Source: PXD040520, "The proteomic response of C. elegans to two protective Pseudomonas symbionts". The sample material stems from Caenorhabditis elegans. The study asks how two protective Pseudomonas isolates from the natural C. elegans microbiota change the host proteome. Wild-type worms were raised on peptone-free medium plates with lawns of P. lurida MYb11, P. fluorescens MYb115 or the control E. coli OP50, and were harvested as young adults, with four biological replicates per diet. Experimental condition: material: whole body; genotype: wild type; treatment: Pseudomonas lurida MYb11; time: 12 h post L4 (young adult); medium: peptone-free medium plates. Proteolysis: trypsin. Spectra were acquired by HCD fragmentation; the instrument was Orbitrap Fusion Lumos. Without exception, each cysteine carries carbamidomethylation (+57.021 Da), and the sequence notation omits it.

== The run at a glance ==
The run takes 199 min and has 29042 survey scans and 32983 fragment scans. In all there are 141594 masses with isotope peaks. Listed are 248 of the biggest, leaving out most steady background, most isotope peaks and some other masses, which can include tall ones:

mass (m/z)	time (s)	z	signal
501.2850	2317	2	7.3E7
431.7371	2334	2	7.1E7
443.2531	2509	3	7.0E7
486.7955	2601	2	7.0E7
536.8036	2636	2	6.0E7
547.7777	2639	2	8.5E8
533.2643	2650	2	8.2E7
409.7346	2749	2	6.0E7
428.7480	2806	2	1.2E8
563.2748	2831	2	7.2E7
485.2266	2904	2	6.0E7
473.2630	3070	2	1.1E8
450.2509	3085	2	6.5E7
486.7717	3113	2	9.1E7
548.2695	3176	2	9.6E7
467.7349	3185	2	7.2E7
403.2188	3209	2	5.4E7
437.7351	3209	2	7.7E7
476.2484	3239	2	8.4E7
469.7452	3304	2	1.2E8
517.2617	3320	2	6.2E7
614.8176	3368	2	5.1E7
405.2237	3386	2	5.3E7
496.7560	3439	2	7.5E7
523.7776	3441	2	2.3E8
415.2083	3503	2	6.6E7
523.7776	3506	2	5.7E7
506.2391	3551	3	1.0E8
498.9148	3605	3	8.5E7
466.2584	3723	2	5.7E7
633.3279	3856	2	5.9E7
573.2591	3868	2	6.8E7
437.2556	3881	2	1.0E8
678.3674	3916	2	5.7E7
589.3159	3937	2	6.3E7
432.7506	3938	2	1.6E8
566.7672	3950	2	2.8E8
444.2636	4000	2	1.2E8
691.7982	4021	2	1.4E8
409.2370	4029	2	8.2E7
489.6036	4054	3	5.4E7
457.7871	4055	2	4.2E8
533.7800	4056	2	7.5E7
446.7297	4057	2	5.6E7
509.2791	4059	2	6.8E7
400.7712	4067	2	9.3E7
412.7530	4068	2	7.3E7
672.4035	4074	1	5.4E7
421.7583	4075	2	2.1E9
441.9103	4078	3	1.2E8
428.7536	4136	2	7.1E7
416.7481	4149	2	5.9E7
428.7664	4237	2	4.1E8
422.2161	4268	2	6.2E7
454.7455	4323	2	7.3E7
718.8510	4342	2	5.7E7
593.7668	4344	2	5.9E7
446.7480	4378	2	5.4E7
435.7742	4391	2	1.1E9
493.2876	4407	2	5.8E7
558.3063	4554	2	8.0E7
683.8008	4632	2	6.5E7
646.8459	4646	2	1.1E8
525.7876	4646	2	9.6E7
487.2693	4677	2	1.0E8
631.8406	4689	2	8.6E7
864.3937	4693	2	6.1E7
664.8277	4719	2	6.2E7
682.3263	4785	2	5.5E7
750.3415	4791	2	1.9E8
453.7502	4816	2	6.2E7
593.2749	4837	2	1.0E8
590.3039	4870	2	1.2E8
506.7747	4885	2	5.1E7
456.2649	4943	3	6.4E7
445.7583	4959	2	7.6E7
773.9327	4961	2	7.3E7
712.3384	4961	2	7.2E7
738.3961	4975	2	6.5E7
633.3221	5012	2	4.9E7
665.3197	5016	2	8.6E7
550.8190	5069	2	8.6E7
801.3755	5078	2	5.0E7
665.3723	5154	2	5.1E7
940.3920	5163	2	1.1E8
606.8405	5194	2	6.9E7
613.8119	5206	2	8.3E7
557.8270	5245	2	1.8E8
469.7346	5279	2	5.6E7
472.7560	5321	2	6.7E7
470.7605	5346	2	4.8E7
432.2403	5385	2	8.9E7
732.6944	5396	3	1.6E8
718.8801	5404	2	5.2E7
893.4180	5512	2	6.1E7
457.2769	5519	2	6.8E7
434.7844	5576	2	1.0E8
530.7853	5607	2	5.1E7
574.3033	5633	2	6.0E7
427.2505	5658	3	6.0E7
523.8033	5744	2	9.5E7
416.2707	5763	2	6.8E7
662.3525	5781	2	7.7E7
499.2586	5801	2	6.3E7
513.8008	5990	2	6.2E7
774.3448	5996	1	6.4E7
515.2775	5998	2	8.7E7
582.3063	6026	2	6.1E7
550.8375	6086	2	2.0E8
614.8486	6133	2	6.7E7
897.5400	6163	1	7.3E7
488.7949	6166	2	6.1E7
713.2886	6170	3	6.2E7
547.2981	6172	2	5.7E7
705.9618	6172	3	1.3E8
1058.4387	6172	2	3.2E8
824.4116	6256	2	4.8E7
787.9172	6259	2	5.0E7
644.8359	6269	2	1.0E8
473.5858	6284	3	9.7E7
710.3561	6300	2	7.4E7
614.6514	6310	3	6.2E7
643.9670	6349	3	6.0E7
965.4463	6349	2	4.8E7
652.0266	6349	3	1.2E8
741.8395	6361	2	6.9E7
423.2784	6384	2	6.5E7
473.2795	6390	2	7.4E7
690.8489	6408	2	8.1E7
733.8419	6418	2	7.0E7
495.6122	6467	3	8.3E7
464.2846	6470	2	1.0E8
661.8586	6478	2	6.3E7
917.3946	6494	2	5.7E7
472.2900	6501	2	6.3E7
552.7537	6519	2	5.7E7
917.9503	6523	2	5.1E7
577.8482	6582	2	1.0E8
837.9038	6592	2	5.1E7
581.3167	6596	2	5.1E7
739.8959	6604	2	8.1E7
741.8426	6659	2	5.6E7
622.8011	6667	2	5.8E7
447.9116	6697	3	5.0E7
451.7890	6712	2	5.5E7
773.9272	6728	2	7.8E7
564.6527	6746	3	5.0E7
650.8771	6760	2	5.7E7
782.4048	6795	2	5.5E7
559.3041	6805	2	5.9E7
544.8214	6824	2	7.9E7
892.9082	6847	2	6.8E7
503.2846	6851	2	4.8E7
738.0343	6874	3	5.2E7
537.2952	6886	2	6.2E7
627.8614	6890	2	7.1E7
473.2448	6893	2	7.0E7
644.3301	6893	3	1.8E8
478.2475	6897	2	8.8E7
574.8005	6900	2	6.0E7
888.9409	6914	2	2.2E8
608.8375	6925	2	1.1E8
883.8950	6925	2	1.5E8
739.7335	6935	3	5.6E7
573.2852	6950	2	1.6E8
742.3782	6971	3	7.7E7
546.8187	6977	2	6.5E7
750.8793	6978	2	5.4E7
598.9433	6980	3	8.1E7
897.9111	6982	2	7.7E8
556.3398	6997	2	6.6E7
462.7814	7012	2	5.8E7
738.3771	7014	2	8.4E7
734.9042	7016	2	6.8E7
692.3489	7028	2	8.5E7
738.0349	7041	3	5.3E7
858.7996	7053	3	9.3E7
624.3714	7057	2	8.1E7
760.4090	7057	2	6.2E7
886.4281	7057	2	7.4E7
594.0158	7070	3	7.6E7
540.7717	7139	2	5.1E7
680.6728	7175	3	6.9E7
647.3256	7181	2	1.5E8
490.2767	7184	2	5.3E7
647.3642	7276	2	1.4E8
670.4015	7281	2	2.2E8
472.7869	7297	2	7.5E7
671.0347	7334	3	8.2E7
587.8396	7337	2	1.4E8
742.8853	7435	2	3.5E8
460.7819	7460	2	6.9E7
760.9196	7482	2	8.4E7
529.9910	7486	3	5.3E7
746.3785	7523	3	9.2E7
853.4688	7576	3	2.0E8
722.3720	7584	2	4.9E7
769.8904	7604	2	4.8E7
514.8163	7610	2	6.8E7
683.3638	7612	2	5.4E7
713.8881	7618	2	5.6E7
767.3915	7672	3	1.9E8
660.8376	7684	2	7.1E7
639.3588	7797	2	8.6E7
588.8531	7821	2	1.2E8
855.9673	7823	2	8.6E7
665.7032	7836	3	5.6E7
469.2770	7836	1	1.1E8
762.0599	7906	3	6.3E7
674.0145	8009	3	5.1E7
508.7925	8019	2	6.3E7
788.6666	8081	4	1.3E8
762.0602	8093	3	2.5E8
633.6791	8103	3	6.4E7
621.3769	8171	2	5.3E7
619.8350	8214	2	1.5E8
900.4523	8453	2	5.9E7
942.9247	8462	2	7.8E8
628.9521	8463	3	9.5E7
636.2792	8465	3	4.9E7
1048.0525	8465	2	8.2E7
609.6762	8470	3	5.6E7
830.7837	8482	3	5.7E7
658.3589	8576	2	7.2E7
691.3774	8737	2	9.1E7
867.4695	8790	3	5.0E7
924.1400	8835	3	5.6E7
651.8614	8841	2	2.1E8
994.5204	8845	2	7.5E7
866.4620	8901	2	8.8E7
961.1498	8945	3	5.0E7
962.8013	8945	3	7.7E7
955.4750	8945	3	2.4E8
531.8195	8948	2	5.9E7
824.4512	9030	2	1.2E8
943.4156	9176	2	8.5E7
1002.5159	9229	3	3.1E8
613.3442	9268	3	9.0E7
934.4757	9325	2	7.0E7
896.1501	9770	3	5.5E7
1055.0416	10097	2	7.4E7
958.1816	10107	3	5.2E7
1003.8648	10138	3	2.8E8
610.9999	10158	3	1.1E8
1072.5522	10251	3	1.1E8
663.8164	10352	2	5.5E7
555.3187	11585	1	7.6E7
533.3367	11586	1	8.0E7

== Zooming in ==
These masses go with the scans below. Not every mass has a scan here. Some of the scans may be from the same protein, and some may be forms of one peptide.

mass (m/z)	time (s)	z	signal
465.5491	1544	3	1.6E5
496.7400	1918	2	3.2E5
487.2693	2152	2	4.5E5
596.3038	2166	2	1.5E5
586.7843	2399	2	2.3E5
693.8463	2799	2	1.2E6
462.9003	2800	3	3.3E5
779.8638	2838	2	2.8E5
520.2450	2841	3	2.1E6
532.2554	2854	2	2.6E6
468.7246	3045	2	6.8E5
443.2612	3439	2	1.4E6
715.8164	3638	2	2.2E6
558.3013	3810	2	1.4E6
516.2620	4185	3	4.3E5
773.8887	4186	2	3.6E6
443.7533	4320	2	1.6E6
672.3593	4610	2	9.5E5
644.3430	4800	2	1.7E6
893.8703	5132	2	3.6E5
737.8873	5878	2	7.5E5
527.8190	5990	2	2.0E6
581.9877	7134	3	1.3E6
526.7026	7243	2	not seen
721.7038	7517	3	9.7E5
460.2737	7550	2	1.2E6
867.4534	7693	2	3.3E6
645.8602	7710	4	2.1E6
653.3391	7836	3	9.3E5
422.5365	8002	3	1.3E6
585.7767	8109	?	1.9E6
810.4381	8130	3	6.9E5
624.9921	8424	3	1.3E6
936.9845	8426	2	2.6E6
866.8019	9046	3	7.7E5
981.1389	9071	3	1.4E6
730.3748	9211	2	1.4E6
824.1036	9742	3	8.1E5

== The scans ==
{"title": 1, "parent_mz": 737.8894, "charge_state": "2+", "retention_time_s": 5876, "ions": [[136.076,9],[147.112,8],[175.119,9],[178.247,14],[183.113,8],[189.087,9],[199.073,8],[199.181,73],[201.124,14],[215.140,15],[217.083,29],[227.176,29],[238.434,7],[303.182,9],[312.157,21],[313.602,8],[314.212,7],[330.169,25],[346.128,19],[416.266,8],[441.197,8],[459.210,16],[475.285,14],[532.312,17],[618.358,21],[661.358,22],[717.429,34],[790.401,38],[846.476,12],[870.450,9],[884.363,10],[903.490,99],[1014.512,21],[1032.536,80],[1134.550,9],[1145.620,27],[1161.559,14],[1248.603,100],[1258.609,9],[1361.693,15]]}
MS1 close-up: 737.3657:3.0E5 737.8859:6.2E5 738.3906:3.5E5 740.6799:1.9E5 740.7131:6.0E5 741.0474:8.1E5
Assigned peaks:
  175.12 y(1) +R
  303.18 y(2) +Q
  416.27 y(3) +L
  618.36 y(5) +TT
  717.43 y(6) +V
  846.48 y(7) +E
  903.49 y(8) +G
  1032.54 y(9) +E
  1145.62 y(10) +L
  1361.69 y(12) +SE
  201.12 b(2) +IS
  330.17 b(3) +E
  1014.51 y(9)-H2O
  183.11 b(2)-H2O
  312.16 b(3)-H2O
  189.09 internal-SE-CO
  199.07 internal-SE-H2O
  215.14 internal-TL
  217.08 internal-SE
  459.21 internal-SELE
Interpretation: ISELEGEVTTLQR (almost certain)
Protein: cGMP-dependent protein kinase egl-4 (egl-4, O76360)

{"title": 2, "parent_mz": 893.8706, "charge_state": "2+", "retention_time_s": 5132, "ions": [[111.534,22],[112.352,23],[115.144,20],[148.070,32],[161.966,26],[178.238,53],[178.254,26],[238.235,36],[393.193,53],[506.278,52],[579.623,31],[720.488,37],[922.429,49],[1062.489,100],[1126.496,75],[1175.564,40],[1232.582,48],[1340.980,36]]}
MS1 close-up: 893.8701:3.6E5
Assigned peaks:
  393.19 y(3) +MSR
  506.28 y(4) +I
  922.43 y(8)
  1126.50 y(10) +GM(ox)
  1062.49 y(10)-CH4SO
  1175.56 y(11)-CH4SO
  1232.58 y(12)-CH4SO
Interpretation: SQCN(deam)GLGM(ox)GACQIMSR (about even); else SQ(deam)CNGLGM(ox)GACQIMSR (less likely)
Protein: lysozyme (ilys-5, Q19698), if the peptide is right

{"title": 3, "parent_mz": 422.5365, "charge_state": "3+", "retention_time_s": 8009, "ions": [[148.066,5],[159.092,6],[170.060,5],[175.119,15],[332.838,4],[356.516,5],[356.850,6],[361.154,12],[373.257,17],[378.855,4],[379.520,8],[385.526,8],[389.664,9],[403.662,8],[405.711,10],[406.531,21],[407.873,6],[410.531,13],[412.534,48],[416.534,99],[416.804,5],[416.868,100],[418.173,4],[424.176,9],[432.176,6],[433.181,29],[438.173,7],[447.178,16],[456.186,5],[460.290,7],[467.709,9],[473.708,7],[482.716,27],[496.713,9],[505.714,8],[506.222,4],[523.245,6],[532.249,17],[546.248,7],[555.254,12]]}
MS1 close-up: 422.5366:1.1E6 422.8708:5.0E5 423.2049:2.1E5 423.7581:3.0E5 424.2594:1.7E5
Assigned peaks:
  175.12 y(1) +R
  373.26 y(3) +VV
  416.53 precursor-H2O+++
  416.87 precursor-NH3+++
Interpretation: QFVECNDVVR (about even)
Protein: Nematode cuticle collagen N-terminal domain-containing protein (col-110, Q19592), if the peptide is right

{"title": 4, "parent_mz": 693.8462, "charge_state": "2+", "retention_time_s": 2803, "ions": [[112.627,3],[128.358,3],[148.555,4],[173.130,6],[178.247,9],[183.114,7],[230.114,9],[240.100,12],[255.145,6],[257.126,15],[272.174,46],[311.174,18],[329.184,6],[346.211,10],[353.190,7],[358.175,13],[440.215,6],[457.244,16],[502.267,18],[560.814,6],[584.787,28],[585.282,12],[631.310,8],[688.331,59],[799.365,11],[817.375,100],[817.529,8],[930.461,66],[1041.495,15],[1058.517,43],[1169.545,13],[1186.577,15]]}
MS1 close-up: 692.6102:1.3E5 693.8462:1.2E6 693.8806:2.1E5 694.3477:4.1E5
Assigned peaks:
  272.17 y(2) +PR
  502.27 y(4) +TE
  631.31 y(5) +E
  688.33 y(6) +G
  817.38 y(7) +E
  930.46 y(8) +I
  1058.52 y(9) +Q
  1186.58 y(10) +Q
  329.18 b(3) +VTQ
  457.24 b(4) +Q
  255.15 y(2)-NH3
  799.37 y(7)-H2O
  1041.50 y(9)-NH3
  1169.55 y(10)-NH3
  584.79 y(10)-H2O++
  585.28 y(10)-NH3++
  183.11 b(2)-H2O
  311.17 b(3)-H2O
  440.22 b(4)-NH3
  173.13 a(2)
  230.11 internal-TQ
  257.13 internal-QQ
  358.18 internal-TQQ
Interpretation: VTQQIEGETEPR (almost certain)
Protein: cGMP-dependent protein kinase egl-4 (egl-4, O76360)

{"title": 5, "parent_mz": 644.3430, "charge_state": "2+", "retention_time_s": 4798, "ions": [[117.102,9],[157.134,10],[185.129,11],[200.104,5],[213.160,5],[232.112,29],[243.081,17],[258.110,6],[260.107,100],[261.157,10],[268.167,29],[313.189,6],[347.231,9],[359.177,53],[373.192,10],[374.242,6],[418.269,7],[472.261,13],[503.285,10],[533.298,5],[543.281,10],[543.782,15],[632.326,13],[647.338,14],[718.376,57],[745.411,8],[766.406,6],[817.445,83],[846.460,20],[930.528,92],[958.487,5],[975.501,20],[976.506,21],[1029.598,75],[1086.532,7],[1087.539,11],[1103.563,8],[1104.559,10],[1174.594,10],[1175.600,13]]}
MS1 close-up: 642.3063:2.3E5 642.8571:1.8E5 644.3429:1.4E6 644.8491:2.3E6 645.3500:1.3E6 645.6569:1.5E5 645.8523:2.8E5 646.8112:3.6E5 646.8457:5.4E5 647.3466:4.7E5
Assigned peaks:
  261.16 y(2) +NK
  374.24 y(3) +L
  503.29 y(4) +E
  632.33 y(5) +E
  745.41 y(6) +L
  846.46 y(7) +T
  975.50 y(8) +E
  1103.56 y(9) +Q
  1174.59 y(10) +A
  185.13 b(2) +IA
  313.19 b(3) +Q
  543.28 b(5) +ET
  1086.53 y(9)-NH3
  157.13 a(2)
  976.51 y(8) 13C
  1104.56 y(9) 13C
  1175.60 y(10) 13C
Interpretation: IAQETLEELNK (almost certain)
Protein: Myosin-2 (myo-2, P12845)
Probably mixed in: VCVIVANDATVK/2 at m/z 644.85, with b(2) 260.11, y(3) 347.23, b(3) 359.18, y(4) 418.27, b(4) 472.26, y(5) 533.30, y(6) 647.34, y(7) 718.38, y(8) 817.45, y(9) 930.53, y(10) 1029.60

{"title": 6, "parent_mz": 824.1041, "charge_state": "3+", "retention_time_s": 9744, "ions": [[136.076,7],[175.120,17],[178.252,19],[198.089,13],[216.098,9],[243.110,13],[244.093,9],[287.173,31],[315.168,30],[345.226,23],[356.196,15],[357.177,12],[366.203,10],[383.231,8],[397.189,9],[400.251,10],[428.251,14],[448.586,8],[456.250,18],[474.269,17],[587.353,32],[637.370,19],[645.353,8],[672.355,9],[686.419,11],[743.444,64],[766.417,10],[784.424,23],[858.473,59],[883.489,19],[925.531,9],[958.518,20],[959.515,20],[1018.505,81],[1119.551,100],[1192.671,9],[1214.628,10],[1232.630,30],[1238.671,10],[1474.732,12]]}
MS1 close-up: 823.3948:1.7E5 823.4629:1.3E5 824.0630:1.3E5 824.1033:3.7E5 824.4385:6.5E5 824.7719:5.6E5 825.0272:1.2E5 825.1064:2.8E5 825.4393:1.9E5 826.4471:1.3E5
Assigned peaks:
  175.12 y(1) +R
  345.23 y(3) +GI
  474.27 y(4) +E
  587.35 y(5) +L
  686.42 y(6) +V
  743.44 y(7) +G
  858.47 y(8) +N(deam)
  1018.51 y(9) +C
  1119.55 y(10) +T
  1232.63 y(11) +L
  1474.73 y(13) +NQ
  216.10 b(3) +ASG
  315.17 b(4) +V
  428.25 b(5) +I
  784.42 b(9)
  883.49 b(10) +V
  1238.67 b(13) +LNQ
  1214.63 y(11)-H2O
  198.09 b(3)-H2O
  766.42 b(9)-H2O
  287.17 a(4)
  243.11 internal-NQ
  244.09 internal-DAG
  356.20 internal-LNQ
  357.18 internal-IDAG
Interpretation: ASGVIDAGLVLNQLTCN(deam)GVLEGIR (almost certain)
Protein: Myosin-2 (myo-2, P12845)

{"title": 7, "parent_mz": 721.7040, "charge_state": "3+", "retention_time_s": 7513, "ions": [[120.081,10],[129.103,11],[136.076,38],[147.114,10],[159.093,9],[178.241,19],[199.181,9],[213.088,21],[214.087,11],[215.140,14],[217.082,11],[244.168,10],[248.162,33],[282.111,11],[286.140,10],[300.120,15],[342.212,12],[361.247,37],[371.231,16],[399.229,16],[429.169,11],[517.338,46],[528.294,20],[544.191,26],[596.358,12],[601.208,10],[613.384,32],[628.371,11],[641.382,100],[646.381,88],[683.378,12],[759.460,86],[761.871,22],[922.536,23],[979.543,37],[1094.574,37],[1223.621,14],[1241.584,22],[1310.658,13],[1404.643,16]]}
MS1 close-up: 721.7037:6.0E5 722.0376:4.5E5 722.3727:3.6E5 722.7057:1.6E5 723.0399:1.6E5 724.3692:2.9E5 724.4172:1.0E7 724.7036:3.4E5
Assigned peaks:
  147.11 y(1) +K
  248.16 y(2) +T
  361.25 y(3) +I
  517.34 y(5) +GV
  646.38 y(6) +E
  759.46 y(7) +I
  922.54 y(8) +Y
  979.54 y(9) +G
  1094.57 y(10) +D
  1223.62 y(11) +E
  1310.66 y(12) +S
  761.87 y(14)++ +PD
  342.21 b(3) +KNV
  528.29 b(4) +W
  641.38 b(5) +I
  1241.58 b(11)
  1404.64 b(12) +Y
  129.10 y(1)-H2O
  628.37 y(6)-H2O
  371.23 y(7)-H2O++
  613.38 a(5)
  213.09 internal-PD
  215.14 internal-IT
  217.08 internal-SE
  282.11 internal-PDS-H2O
  286.14 internal-EGV
  300.12 internal-PDS
  399.23 internal-IEGV
  544.19 internal-PDSED
  136.08 imm Y
  159.09 imm W
Interpretation: KNVWIPDSEDGYIEGVITK (almost certain)
Protein: Myosin-2 (myo-2, P12845)

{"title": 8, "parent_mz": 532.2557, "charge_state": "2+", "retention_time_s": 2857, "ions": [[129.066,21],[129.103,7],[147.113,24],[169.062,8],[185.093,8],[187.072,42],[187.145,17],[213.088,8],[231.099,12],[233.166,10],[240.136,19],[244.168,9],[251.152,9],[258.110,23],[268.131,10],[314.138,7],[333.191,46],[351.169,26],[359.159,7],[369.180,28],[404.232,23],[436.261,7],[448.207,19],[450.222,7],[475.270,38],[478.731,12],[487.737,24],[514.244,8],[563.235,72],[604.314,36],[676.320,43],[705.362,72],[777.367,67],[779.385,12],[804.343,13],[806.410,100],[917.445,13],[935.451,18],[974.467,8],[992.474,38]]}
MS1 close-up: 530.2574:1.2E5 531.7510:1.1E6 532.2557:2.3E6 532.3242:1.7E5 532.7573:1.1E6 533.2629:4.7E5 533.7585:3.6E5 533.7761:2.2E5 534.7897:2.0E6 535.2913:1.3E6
Assigned peaks:
  147.11 y(1) +K
  333.19 y(2) +W
  404.23 y(3) +A
  475.27 y(4) +A
  604.31 y(5) +E
  705.36 y(6) +T
  806.41 y(7) +T
  935.45 y(8) +E
  992.47 y(9) +G
  129.07 b(2) +AG
  258.11 b(3) +E
  359.16 b(4) +T
  129.10 y(1)-H2O
  917.45 y(8)-H2O
  974.47 y(9)-H2O
  487.74 y(9)-H2O++
  169.06 internal-GE-H2O
  187.07 internal-GE
  213.09 internal-ET-H2O
  231.10 internal-ET
Interpretation: AGETTEAAWK (almost certain)
Protein: lysozyme (ilys-5, Q19698)

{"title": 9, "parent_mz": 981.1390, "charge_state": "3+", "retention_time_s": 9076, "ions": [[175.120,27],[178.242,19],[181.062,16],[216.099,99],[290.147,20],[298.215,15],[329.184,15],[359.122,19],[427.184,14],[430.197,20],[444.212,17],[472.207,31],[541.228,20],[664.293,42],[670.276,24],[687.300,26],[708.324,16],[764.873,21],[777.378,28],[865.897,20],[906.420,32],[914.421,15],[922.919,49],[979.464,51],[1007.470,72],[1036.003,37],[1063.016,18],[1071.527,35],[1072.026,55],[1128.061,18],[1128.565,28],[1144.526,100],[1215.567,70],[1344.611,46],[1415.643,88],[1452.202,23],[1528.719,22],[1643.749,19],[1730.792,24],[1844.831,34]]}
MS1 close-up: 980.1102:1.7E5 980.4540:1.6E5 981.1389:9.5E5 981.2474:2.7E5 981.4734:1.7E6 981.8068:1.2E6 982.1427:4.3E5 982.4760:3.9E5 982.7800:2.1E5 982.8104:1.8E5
Assigned peaks:
  175.12 y(1) +R
  290.15 y(2) +D
  664.29 y(6)
  777.38 y(7) +L
  906.42 y(8) +E
  1007.47 y(9) +T
  1144.53 y(10) +H
  1215.57 y(11) +A
  1344.61 y(12) +E
  1415.64 y(13) +A
  708.32 y(13)++
  1528.72 y(14) +I
  764.87 y(14)++
  1643.75 y(15) +D
  1730.79 y(16) +S
  865.90 y(16)++
  1844.83 y(17) +N
  922.92 y(17)++
  979.46 y(18)++ +L
  1036.00 y(19)++ +L
  1071.53 y(20)++ +A
  1128.06 y(21)++ +I
  216.10 b(2) +SQ
  329.18 b(3) +L
  444.21 b(4) +D
  687.30 b(6) +NE
  1063.02 y(20)-NH3++
  427.18 b(4)-NH3
  541.23 b(5)-NH3
  670.28 b(6)-NH3
  298.22 internal-IAL
  359.12 internal-DNE
  430.20 internal-LNSD
  472.21 internal-LDNE
  1072.03 y(20)++ 13C
  1128.57 y(21)++ 13C
Interpretation: SQLDNEIALLNSDIAEAHTELSASEDR (almost certain)
Protein: Myosin-2 (myo-2, P12845)

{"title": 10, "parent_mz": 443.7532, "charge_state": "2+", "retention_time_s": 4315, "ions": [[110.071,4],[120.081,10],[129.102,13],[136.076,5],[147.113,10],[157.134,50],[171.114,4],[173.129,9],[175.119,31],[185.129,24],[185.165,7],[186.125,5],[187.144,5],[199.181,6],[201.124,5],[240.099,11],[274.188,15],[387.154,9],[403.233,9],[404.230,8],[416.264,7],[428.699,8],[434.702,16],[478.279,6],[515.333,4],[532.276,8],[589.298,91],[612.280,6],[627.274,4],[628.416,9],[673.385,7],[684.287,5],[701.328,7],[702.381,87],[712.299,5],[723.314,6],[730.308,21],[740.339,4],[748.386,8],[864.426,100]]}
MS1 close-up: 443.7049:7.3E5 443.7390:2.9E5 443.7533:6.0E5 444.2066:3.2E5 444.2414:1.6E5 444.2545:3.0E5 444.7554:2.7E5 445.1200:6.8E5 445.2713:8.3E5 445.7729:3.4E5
Assigned peaks:
  175.12 y(1) +R
  274.19 y(2) +V
  403.23 y(3) +E
  532.28 y(4) +E
  589.30 y(5) +G
  702.38 y(6) +L
  185.13 b(2) +AL
  157.13 a(2)
  171.11 internal-LG
Interpretation: ALLGEEVR (almost certain)
Protein: cGMP-dependent protein kinase egl-4 (egl-4, O76360)

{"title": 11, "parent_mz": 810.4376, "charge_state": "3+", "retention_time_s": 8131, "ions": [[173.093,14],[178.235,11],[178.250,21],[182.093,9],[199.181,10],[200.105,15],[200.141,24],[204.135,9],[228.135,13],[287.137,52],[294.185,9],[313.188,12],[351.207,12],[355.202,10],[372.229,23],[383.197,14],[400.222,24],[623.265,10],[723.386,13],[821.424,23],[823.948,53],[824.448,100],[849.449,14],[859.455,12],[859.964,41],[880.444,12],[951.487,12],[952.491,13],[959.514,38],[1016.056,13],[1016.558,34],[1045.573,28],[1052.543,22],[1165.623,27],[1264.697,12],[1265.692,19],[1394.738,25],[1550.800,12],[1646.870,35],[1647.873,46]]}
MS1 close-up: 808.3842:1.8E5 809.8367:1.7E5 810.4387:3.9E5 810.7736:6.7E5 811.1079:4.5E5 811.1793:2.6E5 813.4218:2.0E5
Assigned peaks:
  204.14 y(2) +GK
  351.21 y(3) +F
  723.39 y(6) +RES
  951.49 y(8) +LD
  1052.54 y(9) +T
  1646.87 y(15)
  823.95 y(15)++
  859.46 y(16)++ +A
  173.09 b(2) +TA
  287.14 b(3) +N
  400.22 b(4) +I
  1165.62 b(12)
  1264.70 b(13) +V
  383.20 b(4)-NH3
  372.23 a(4)
  313.19 internal-IAQ
  824.45 y(15)++ 13C
  952.49 y(8) 13C
  1265.69 b(13) 13C
  1647.87 y(15) 13C
Interpretation: TANIIAQAPGVEVLTLDRESFGK (almost certain)
Protein: cGMP-dependent protein kinase egl-4 (egl-4, O76360)

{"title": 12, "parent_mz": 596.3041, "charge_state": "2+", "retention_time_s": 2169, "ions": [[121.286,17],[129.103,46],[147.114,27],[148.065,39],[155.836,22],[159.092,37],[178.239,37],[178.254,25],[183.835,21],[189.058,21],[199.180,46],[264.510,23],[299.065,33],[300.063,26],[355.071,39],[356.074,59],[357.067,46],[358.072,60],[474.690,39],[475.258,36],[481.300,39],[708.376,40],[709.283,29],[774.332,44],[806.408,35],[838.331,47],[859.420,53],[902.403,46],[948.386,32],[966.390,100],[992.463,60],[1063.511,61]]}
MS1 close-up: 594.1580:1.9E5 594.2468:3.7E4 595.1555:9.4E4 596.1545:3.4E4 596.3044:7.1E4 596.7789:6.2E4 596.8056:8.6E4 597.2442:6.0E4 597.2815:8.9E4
Against scan 8, this peptide measures about 128.10 Da heavier. Shared peaks include that scan's y(1), y(7) and y(9).
Assigned peaks:
  147.11 y(1) +K
  806.41 y(7)
  992.46 y(9) +GE
  1063.51 y(10) +A
  859.42 b(9)
  129.10 y(1)-H2O
  159.09 imm W
Interpretation: KAGETTEAAWK (almost certain)
Protein: lysozyme (ilys-5, Q19698)

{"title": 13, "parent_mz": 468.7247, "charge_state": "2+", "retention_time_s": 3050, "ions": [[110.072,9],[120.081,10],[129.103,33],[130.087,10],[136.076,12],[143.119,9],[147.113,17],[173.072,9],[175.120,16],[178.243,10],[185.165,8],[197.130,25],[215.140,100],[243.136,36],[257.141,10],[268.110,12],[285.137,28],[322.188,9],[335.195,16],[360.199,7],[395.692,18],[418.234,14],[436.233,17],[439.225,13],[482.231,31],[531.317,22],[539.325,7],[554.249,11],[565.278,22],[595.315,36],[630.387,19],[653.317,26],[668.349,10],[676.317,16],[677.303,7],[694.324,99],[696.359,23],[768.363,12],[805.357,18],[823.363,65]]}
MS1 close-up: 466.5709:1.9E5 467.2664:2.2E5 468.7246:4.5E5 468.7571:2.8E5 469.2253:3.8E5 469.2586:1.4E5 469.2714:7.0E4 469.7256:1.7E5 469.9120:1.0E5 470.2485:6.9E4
Assigned peaks:
  175.12 y(1) +R
  322.19 y(2) +F
  436.23 y(3) +N
  565.28 y(4) +E
  694.32 y(5) +E
  823.36 y(6) +E
  243.14 b(2) +LE
  805.36 y(6)-H2O
  215.14 a(2)
  120.08 imm F
Interpretation: LEEENFR (almost certain)
Protein: Myosin-2 (myo-2, P12845)

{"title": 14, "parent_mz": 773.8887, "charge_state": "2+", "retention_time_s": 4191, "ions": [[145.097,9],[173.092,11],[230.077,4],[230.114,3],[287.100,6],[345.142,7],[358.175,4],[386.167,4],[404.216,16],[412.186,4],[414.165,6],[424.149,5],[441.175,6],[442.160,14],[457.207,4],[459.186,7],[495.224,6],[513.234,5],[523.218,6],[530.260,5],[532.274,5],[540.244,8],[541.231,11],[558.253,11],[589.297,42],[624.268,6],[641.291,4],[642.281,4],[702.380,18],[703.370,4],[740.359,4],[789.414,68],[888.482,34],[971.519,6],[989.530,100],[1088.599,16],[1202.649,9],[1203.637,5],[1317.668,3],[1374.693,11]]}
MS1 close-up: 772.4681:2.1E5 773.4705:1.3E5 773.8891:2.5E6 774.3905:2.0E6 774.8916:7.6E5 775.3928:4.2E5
Assigned peaks:
  404.22 y(4)
  532.27 y(5) +Q
  589.30 y(6) +G
  702.38 y(7) +I
  789.41 y(8) +S
  888.48 y(9) +V
  989.53 y(10) +T
  1088.60 y(11) +V
  1202.65 y(12) +N
  1317.67 y(13) +D
  1374.69 y(14) +G
  173.09 b(2) +TA
  230.11 b(3) +G
  345.14 b(4) +D
  459.19 b(5) +N
  558.25 b(6) +V
  971.52 y(10)-H2O
  441.18 b(5)-H2O
  442.16 b(5)-NH3
  540.24 b(6)-H2O
  541.23 b(6)-NH3
  641.29 b(7)-H2O
  642.28 b(7)-NH3
  740.36 b(8)-H2O
  145.10 a(2)
  530.26 a(6)
  230.08 internal-DN
  287.10 internal-GDN
  386.17 internal-GDNV
Interpretation: TAGDNVTVSIGQGAEK (almost certain)
Protein: Myosin-2 (myo-2, P12845)

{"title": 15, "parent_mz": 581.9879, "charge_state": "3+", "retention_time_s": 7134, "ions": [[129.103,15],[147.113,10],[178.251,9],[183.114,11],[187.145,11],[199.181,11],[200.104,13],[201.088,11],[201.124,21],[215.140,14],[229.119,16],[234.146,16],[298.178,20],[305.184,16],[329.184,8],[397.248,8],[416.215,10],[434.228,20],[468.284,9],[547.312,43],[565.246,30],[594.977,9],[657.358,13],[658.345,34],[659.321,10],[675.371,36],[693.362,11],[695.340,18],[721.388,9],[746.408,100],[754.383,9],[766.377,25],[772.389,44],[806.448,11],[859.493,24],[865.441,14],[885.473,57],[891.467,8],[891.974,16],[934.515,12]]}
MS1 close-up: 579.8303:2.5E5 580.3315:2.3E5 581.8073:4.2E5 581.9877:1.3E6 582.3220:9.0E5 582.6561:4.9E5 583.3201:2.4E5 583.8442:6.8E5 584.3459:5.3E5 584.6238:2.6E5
Assigned peaks:
  147.11 y(1) +K
  234.15 y(2) +S
  305.18 y(3) +A
  434.23 y(4) +E
  547.31 y(5) +L
  675.37 y(6) +Q
  746.41 y(7) +A
  859.49 y(8) +L
  657.36 b(6)
  329.18 b(6)++
  772.39 b(7) +D
  885.47 b(8) +L
  129.10 y(1)-H2O
  416.22 y(4)-H2O
  658.35 y(6)-NH3
  754.38 b(7)-H2O
  200.10 internal-AQ
  201.09 internal-EA
  201.12 internal-DL-CO
  229.12 internal-DL
Interpretation: LNKETADLLAQLEASK (almost certain)
Protein: Myosin-2 (myo-2, P12845)

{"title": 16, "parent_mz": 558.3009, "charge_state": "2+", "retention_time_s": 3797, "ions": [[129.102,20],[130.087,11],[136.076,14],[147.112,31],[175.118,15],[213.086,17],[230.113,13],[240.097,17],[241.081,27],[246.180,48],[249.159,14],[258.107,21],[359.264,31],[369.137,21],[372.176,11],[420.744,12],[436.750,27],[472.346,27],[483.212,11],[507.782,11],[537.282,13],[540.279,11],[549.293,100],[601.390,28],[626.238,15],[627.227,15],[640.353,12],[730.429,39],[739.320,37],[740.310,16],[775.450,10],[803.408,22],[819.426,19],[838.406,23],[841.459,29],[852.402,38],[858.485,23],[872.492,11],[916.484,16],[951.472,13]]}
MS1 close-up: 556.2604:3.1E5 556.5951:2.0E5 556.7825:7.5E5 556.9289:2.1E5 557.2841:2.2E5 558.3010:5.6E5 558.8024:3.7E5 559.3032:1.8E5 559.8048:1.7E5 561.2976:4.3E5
Assigned peaks:
  147.11 y(1) +K
  246.18 y(2) +V
  359.26 y(3) +I
  472.35 y(4) +L
  601.39 y(5) +E
  730.43 y(6) +E
  858.49 y(7) +Q
  258.11 b(2) +QE
  129.10 y(1)-H2O
  130.09 y(1)-NH3
  841.46 y(7)-NH3
  420.74 y(7)-H2O++
  240.10 b(2)-H2O
  241.08 b(2)-NH3
  369.14 b(3)-NH3
  626.24 b(5)-H2O
  627.23 b(5)-NH3
  739.32 b(6)-H2O
  740.31 b(6)-NH3
  852.40 b(7)-H2O
  951.47 b(8)-H2O
  230.11 a(2)
  549.29 precursor-H2O++
  372.18 internal-EEL
Interpretation: QEQEELIVK (almost certain)
Protein: Myosin-2 (myo-2, P12845)

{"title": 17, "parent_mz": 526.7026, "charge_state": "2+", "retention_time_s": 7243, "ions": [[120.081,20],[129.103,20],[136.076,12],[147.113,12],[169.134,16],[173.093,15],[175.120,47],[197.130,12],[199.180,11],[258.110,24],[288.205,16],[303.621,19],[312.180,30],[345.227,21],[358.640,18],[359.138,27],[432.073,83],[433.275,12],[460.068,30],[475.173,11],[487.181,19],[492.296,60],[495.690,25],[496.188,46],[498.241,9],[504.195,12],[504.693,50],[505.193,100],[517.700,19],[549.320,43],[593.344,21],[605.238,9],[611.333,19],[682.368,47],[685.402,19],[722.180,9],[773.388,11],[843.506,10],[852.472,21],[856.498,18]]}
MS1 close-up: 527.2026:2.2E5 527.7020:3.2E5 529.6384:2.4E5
Assigned peaks: -
Interpretation: unknown

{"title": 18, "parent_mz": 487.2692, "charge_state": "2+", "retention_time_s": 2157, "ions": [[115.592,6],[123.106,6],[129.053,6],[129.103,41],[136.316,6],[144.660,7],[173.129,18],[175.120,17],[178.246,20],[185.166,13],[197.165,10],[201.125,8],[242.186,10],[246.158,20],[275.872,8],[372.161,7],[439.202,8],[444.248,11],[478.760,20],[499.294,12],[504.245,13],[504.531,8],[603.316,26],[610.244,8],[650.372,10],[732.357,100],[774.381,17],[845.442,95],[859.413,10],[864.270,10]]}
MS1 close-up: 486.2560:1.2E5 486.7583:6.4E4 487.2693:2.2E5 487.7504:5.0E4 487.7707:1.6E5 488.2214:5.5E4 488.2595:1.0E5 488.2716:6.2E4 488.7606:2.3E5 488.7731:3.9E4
Assigned peaks:
  175.12 y(1) +R
  246.16 y(2) +A
  504.25 y(4) +EE
  603.32 y(5) +V
  732.36 y(6) +E
  845.44 y(7) +L
  242.19 b(2) +KL
  478.76 precursor-NH3++
Interpretation: KLEVEEAR (almost certain)
Protein: Myosin-2 (myo-2, P12845)

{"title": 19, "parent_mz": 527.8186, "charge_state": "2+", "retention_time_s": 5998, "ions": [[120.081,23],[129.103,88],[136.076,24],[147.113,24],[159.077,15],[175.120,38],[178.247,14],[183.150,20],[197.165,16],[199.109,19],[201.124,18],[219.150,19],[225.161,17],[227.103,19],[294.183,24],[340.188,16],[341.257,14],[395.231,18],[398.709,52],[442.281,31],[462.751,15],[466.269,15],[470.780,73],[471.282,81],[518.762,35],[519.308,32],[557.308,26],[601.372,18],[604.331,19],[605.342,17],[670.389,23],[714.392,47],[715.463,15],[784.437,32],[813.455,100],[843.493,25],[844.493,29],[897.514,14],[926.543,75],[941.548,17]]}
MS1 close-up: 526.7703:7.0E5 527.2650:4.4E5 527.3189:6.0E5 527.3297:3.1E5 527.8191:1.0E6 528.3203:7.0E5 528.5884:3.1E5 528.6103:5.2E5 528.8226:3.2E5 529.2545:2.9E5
Assigned peaks:
  147.11 y(1) +K
  294.18 y(2) +F
  395.23 y(3) +T
  466.27 y(4) +A
  714.39 y(6) +TF
  813.46 y(7) +V
  926.54 y(8) +L
  341.26 b(3) +KLV
  129.10 y(1)-H2O
  225.16 b(2)-NH3
  519.31 precursor-NH3++
  120.08 imm F
Interpretation: KLVTFATFK (almost certain)
Protein: Fatty acid-binding protein homolog 2 (lbp-2, Q20224) (or a close relative)

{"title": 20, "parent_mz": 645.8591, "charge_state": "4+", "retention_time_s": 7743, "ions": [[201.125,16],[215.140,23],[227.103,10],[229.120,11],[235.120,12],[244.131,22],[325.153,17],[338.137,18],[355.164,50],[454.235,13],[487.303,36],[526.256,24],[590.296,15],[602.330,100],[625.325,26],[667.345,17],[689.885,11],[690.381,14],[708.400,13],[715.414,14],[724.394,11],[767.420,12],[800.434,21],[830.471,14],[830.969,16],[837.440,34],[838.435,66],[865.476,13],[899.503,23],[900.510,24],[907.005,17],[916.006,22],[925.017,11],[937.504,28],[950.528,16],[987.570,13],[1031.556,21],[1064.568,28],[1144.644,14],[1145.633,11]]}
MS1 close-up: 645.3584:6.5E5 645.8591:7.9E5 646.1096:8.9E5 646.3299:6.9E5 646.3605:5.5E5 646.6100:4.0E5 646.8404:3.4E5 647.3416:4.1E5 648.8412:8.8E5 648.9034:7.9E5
Assigned peaks:
  487.30 y(4)
  602.33 y(5) +D
  715.41 y(6) +I
  1031.56 y(10)
  1144.64 y(11) +L
  689.89 y(13)++ +PH
  590.30 b(5)-H2O
  800.43 b(7)-H2O
  899.50 b(8)-H2O
  830.47 b(16)-H2O++
  215.14 a(2)
  690.38 y(13)++ 13C
  830.97 b(16)-H2O++ 13C
  900.51 b(8)-H2O 13C
Interpretation: ELIDHPLVIATPHLGASTIDAQLR (highly likely)
Protein: D-3-phosphoglycerate dehydrogenase (phdh-1, O17626)
Probably mixed in: EVNLEEFITAK/2 at m/z 646.84, with b(2) 229.12, y(6) 708.40, y(7) 837.44, y(8) 950.53, y(9) 1064.57

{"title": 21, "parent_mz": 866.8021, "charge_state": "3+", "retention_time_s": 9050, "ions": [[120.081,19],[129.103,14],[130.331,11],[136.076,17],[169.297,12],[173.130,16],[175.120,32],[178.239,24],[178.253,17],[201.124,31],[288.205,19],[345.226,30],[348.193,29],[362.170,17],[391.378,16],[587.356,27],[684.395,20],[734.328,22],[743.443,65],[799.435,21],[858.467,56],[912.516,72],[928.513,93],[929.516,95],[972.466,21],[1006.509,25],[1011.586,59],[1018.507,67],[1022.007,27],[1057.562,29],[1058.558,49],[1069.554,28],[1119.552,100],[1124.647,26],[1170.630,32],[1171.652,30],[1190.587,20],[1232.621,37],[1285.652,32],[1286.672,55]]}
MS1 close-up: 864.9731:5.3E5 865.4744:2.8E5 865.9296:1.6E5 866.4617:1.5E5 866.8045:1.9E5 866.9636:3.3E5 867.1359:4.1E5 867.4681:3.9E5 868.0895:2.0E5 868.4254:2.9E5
Against scan 6, the neutral mass is about 128.09 Da heavier. Shared peaks include that scan's y(1), y(3), y(5), y(7), y(8), y(9), y(10) and y(11). Shifted by that mass: scan 6's b(9) to 912.52 (b(10) here), b(10) to 1011.59 (b(11) here).
Assigned peaks:
  175.12 y(1) +R
  288.21 y(2) +I
  345.23 y(3) +G
  587.36 y(5) +LE
  743.44 y(7) +GV
  858.47 y(8) +N(deam)
  1018.51 y(9) +C
  1119.55 y(10) +T
  1232.62 y(11) +L
  799.44 b(9)
  912.52 b(10) +L
  1011.59 b(11) +V
  1069.55 y(20)-H2O++
Interpretation: KASGVIDAGLVLNQLTCN(deam)GVLEGIR (almost certain)
Protein: Myosin-2 (myo-2, P12845)

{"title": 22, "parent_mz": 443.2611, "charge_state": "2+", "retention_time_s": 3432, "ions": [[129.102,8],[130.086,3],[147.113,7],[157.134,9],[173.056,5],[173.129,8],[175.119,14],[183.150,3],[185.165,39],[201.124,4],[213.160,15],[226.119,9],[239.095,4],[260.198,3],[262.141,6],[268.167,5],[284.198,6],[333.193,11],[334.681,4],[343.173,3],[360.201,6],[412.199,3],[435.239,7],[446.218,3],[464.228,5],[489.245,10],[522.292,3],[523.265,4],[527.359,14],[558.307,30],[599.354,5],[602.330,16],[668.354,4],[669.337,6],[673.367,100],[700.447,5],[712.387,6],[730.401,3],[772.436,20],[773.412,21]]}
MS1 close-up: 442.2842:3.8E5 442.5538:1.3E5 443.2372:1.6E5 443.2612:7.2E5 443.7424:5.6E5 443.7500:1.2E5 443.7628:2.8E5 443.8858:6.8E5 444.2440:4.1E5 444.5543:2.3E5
Assigned peaks:
  175.12 y(1) +R
  360.20 y(3) +NA
  489.25 y(4) +E
  602.33 y(5) +L
  673.37 y(6) +A
  772.44 y(7) +V
  213.16 b(2) +IV
  284.20 b(3) +A
  343.17 y(3)-NH3
  185.17 a(2)
Interpretation: IVALENAR (almost certain)
Protein: Myosin-2 (myo-2, P12845)

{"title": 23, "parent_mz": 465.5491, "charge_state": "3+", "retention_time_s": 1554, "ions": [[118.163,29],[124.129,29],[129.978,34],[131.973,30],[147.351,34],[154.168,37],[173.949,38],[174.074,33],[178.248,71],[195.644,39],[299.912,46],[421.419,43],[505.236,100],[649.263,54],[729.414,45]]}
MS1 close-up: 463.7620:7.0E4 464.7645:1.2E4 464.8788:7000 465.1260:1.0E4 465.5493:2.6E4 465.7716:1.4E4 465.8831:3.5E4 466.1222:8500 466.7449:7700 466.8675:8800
Assigned peaks:
  505.24 y(4)
  649.26 b(5)
Interpretation: SREEM(ox)LQDQSR (about even)
Protein: Myosin-2 (myo-2, P12845), if the peptide is right

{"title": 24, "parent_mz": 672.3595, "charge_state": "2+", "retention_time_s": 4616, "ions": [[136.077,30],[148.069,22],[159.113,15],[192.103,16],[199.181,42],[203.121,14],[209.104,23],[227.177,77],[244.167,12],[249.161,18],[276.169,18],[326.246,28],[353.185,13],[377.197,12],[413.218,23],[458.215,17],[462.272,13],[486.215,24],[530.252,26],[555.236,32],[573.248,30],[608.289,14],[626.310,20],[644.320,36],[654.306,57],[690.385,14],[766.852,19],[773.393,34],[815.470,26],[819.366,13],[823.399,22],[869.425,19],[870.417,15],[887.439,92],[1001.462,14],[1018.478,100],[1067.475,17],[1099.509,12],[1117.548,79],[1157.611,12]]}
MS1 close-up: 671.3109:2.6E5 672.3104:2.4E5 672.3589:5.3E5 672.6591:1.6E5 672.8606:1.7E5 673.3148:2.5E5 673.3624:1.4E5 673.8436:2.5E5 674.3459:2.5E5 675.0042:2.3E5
Assigned peaks:
  773.39 y(7)
  887.44 y(8) +N
  1018.48 y(9) +M
  1117.55 y(10) +V
  227.18 b(2) +IL
  326.25 b(3) +V
  869.43 y(8)-H2O
  870.42 y(8)-NH3
  199.18 a(2)
Interpretation: ILVMNTPQANSR (highly likely)
Protein: D-3-phosphoglycerate dehydrogenase (phdh-1, O17626)

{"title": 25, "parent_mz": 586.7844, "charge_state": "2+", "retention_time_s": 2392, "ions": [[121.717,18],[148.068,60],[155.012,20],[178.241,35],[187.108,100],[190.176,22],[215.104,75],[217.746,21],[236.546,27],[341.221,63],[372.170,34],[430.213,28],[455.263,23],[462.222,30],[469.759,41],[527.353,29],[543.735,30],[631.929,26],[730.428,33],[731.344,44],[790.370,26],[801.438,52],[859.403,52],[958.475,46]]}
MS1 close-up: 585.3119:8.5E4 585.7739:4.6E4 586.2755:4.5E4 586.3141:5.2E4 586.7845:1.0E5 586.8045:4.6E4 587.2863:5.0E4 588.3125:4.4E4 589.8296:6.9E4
Assigned peaks:
  341.22 y(3) +PPK
  455.26 y(4) +N
  731.34 y(6) +EM(ox)
  859.40 y(7) +Q
  958.48 y(8) +V
  215.10 b(2) +DV
  187.11 a(2)
Interpretation: DVVQEM(ox)NPPK (almost certain)
Protein: Myosin-2 (myo-2, P12845)

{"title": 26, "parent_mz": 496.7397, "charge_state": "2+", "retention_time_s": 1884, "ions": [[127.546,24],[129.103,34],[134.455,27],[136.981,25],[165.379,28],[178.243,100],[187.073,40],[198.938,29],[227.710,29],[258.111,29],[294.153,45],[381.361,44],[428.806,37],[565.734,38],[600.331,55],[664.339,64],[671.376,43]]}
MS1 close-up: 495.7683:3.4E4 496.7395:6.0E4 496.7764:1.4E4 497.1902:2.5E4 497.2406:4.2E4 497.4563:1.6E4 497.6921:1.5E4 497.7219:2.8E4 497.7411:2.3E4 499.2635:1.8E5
Assigned peaks:
  294.15 y(2) +M(ox)K
  664.34 y(6)
  187.07 b(2) +AD
  258.11 b(3) +A
  129.10 y(1)-H2O
  600.33 y(6)-CH4SO
  671.38 y(7)-CH4SO
Interpretation: ADAAEAAVM(ox)K (highly likely)
Protein: Myosin-2 (myo-2, P12845)

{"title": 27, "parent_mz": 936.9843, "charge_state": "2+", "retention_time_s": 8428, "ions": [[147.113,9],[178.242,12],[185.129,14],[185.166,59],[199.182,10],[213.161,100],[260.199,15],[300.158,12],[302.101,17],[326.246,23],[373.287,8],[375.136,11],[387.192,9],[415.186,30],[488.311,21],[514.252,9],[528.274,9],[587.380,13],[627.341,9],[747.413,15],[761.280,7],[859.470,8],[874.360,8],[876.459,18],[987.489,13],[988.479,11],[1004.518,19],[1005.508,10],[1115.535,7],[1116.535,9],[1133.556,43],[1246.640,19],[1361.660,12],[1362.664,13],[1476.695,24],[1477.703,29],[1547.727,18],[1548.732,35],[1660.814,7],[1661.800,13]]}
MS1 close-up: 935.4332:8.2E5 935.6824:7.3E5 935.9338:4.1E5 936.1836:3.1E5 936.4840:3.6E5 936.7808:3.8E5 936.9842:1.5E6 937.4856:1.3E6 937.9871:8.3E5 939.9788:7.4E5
Assigned peaks:
  147.11 y(1) +K
  260.20 y(2) +L
  373.29 y(3) +I
  488.31 y(4) +D
  587.38 y(5) +V
  747.41 y(6) +C
  876.46 y(7) +E
  1004.52 y(8) +Q
  1133.56 y(9) +E
  1246.64 y(10) +I
  1361.66 y(11) +D
  1476.70 y(12) +D
  1547.73 y(13) +A
  1660.81 y(14) +I
  213.16 b(2) +VL
  326.25 b(3) +I
  627.34 b(6) +ADD
  987.49 y(8)-NH3
  1115.54 y(9)-H2O
  1116.54 y(9)-NH3
  185.17 a(2)
  185.13 internal-IA
  300.16 internal-IAD
  302.10 internal-ADD
  375.14 internal-CVD
  415.19 internal-IADD
  1362.66 y(11) 13C
  1477.70 y(12) 13C
Interpretation: VLIADDIEQECVDILK (almost certain)
Protein: D-3-phosphoglycerate dehydrogenase (phdh-1, O17626)

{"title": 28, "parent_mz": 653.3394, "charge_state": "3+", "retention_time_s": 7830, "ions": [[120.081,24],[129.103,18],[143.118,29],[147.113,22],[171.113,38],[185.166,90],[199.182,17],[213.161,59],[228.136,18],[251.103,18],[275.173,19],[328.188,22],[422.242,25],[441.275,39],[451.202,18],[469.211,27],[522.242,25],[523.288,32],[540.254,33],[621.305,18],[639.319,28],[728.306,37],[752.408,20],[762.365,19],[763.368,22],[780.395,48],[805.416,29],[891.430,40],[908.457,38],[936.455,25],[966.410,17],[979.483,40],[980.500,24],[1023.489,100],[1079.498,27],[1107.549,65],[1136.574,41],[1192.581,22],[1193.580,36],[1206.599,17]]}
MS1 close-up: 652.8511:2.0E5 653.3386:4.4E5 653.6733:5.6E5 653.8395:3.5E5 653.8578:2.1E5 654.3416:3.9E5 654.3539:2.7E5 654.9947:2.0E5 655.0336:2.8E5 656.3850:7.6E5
Assigned peaks:
  147.11 y(1) +K
  275.17 y(3) +GA
  422.24 y(4) +F
  523.29 y(5) +T
  780.40 y(7) +QE
  908.46 y(8) +Q
  979.48 y(9) +A
  1107.55 y(11) +GA
  1206.60 y(12) +V
  639.32 y(13)++ +A
  213.16 b(2) +VI
  752.41 b(7)
  129.10 y(1)-H2O
  763.37 y(7)-NH3
  891.43 y(8)-NH3
  185.17 a(2)
  143.12 internal-AV-CO
  171.11 internal-AV
  228.14 internal-AVG
  251.10 internal-SY
  469.21 internal-SYFA
  120.08 imm F
Interpretation: VISYFAAVGAAQQETFGAK (almost certain)
Protein: Myosin-2 (myo-2, P12845)

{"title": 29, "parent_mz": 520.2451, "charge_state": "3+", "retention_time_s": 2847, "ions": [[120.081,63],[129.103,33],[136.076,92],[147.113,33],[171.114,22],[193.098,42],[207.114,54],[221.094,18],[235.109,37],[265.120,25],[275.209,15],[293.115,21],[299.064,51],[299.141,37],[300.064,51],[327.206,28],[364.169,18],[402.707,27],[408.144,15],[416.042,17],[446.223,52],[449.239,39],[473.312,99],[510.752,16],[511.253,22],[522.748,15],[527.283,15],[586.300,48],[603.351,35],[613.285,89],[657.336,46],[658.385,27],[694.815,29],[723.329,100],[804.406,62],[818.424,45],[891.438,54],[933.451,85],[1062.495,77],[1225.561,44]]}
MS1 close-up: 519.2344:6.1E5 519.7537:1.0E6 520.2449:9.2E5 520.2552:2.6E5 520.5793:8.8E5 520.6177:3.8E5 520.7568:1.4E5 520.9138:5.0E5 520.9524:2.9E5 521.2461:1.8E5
Assigned peaks:
  147.11 y(1) +K
  275.21 y(2) +K
  473.31 y(4) +PT
  658.39 y(6) +GQ
  818.42 y(7) +C
  933.45 y(8) +D
  1062.50 y(9) +E
  1225.56 y(10) +Y
  613.29 y(10)++
  694.82 y(11)++ +Y
  723.33 y(12)++ +G
  171.11 b(2) +IG
  129.10 y(1)-H2O
  522.75 y(9)-H2O++
  193.10 internal-GY-CO
  221.09 internal-GY
  265.12 internal-YE-CO
  293.12 internal-YE
  327.21 internal-PTK
  408.14 internal-YED
  136.08 imm Y
Interpretation: IGYYEDCGQPTKK (almost certain)
Protein: lysozyme (ilys-5, Q19698)
Probably mixed in: FSFAHTSNK/2 at m/z 519.75, with b(2) 235.11, y(4) 449.24, y(5) 586.30, y(6) 657.34, y(7) 804.41, y(8) 891.44

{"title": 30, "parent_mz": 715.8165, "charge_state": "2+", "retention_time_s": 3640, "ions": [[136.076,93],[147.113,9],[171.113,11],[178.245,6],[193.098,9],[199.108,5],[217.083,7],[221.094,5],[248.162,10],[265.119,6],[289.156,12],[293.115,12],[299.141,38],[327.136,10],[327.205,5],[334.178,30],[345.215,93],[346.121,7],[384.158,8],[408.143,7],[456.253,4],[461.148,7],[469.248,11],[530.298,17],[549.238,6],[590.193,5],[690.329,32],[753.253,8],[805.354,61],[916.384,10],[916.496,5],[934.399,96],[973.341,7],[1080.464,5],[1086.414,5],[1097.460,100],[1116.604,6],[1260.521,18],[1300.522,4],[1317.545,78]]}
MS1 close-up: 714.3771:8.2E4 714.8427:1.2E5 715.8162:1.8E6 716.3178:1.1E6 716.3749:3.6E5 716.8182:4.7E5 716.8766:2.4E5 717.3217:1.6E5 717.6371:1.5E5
Relative to scan 29, this peptide measures about 128.10 Da lighter. The peaks in common include scan 29's b(2) and y(1). Moved by the same mass: scan 29's y(4) to 345.22 (y(3) here), y(6) to 530.30 (y(5) here), y(7) to 690.33 (y(6) here), y(8) to 805.35 (y(7) here), y(9) to 934.40 (y(8) here).
Assigned peaks:
  147.11 y(1) +K
  248.16 y(2) +T
  345.22 y(3) +P
  530.30 y(5) +GQ
  690.33 y(6) +C
  805.35 y(7) +D
  934.40 y(8) +E
  1097.46 y(9) +Y
  549.24 y(9)++
  1260.52 y(10) +Y
  1317.55 y(11) +G
  171.11 b(2) +IG
  334.18 b(3) +Y
  1086.41 b(9)
  327.21 y(3)-H2O
  456.25 y(4)-NH3
  916.38 y(8)-H2O
  1300.52 y(11)-NH3
  193.10 internal-GY-CO
  199.11 internal-PT
  221.09 internal-GY
  265.12 internal-YE-CO
  293.12 internal-YE
  299.14 internal-YY-CO
  327.14 internal-YY
  346.12 internal-CGQ
  384.16 internal-GYY
  408.14 internal-YED
  461.15 internal-DCGQ
  136.08 imm Y
Interpretation: IGYYEDCGQPTK (almost certain)
Protein: lysozyme (ilys-5, Q19698)

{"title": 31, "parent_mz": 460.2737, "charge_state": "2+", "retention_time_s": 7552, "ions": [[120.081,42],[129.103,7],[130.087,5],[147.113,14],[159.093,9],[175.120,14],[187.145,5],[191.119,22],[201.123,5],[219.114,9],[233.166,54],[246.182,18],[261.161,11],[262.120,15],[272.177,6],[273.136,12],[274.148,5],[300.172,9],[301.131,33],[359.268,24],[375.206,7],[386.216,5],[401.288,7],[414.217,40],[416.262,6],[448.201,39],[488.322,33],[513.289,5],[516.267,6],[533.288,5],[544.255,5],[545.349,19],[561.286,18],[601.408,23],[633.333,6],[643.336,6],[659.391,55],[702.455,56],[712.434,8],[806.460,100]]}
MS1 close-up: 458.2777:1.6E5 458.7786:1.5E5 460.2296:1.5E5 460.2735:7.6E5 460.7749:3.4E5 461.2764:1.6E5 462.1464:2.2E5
Assigned peaks:
  147.11 y(1) +K
  246.18 y(2) +V
  359.27 y(3) +L
  545.35 y(4) +W
  659.39 y(5) +N
  806.46 y(6) +F
  261.16 b(2) +IF
  375.21 b(3) +N
  561.29 b(4) +W
  129.10 y(1)-H2O
  130.09 y(1)-NH3
  544.26 b(4)-NH3
  233.17 a(2)
  533.29 a(4)
  262.12 internal-FN
  272.18 internal-WL-CO
  273.14 internal-NW-CO
  300.17 internal-WL
  301.13 internal-NW
  414.22 internal-NWL
  448.20 internal-FNW
  513.29 internal-NWLV
  120.08 imm F
  159.09 imm W
Interpretation: IFNWLVK (almost certain)
Protein: Myosin-2 (myo-2, P12845)

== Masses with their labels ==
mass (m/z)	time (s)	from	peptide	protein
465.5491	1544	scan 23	SREEM(ox)LQDQSR (uncertain)	myo-2, if the peptide is right
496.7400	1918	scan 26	ADAAEAAVM(ox)K	myo-2
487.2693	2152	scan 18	KLEVEEAR	myo-2
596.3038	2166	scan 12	KAGETTEAAWK	ilys-5
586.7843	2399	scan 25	DVVQEM(ox)NPPK	myo-2
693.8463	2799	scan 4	VTQQIEGETEPR	egl-4
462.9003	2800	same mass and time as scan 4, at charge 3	VTQQIEGETEPR	egl-4
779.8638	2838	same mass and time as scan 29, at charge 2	IGYYEDCGQPTKK	ilys-5
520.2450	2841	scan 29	IGYYEDCGQPTKK	ilys-5
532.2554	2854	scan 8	AGETTEAAWK	ilys-5
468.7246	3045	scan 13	LEEENFR	myo-2
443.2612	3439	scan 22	IVALENAR	myo-2
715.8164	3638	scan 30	IGYYEDCGQPTK	ilys-5
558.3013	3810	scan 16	QEQEELIVK	myo-2
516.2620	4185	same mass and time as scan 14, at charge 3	TAGDNVTVSIGQGAEK	myo-2
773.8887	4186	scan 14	TAGDNVTVSIGQGAEK	myo-2
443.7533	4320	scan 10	ALLGEEVR	egl-4
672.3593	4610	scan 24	ILVMNTPQANSR	phdh-1
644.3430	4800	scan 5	IAQETLEELNK	myo-2
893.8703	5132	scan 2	SQCN(deam)GLGM(ox)GACQIMSR (uncertain)	ilys-5, if the peptide is right
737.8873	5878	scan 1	ISELEGEVTTLQR	egl-4
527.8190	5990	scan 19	KLVTFATFK	lbp-2 (or a close relative)
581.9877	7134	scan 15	LNKETADLLAQLEASK	myo-2
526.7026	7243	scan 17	no label	-
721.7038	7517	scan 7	KNVWIPDSEDGYIEGVITK	myo-2
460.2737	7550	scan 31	IFNWLVK	myo-2
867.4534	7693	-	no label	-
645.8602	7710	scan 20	ELIDHPLVIATPHLGASTIDAQLR	phdh-1
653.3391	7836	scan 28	VISYFAAVGAAQQETFGAK	myo-2
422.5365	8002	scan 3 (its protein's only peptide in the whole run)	QFVECNDVVR (uncertain)	col-110, if the peptide is right (rests on one peptide)
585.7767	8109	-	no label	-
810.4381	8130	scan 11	TANIIAQAPGVEVLTLDRESFGK	egl-4
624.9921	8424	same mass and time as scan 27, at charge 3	VLIADDIEQECVDILK	phdh-1
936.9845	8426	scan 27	VLIADDIEQECVDILK	phdh-1
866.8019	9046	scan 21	KASGVIDAGLVLNQLTCN(deam)GVLEGIR	myo-2
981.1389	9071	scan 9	SQLDNEIALLNSDIAEAHTELSASEDR	myo-2
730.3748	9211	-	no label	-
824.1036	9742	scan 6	ASGVIDAGLVLNQLTCN(deam)GVLEGIR	myo-2

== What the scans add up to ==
- Scans 1, 4, 10 and 11: 4 peptides of cGMP-dependent protein kinase egl-4 (egl-4, O76360). These scans cover residues 97-109, 366-377 and 392-422 of its 780 residues.
- Scans 5, 6, 7, 9, 13, 14, 15, 16, 18, 21, 22, 25, 26, 28 and 31: 15 peptides of Myosin-2 (myo-2, P12845). These scans cover residues 31-65, 70-79, 187-205, 439-445, 692-716, 767-773, 896-911, 941-948, 1077-1087, 1427-1434, 1699-1707, 1744-1770 and 1813-1822 of its 1947 residues. Scan 23 may belong here too.
- Scans 8, 12, 29 and 30: 4 peptides of lysozyme (ilys-5, Q19698). These scans cover residues 52-74 of its 139 residues. Scan 2 may belong here too.
- Scans 20, 24 and 27: 3 peptides of D-3-phosphoglycerate dehydrogenase (phdh-1, O17626). These scans cover residues 8-23, 93-104 and 271-294 of its 322 residues.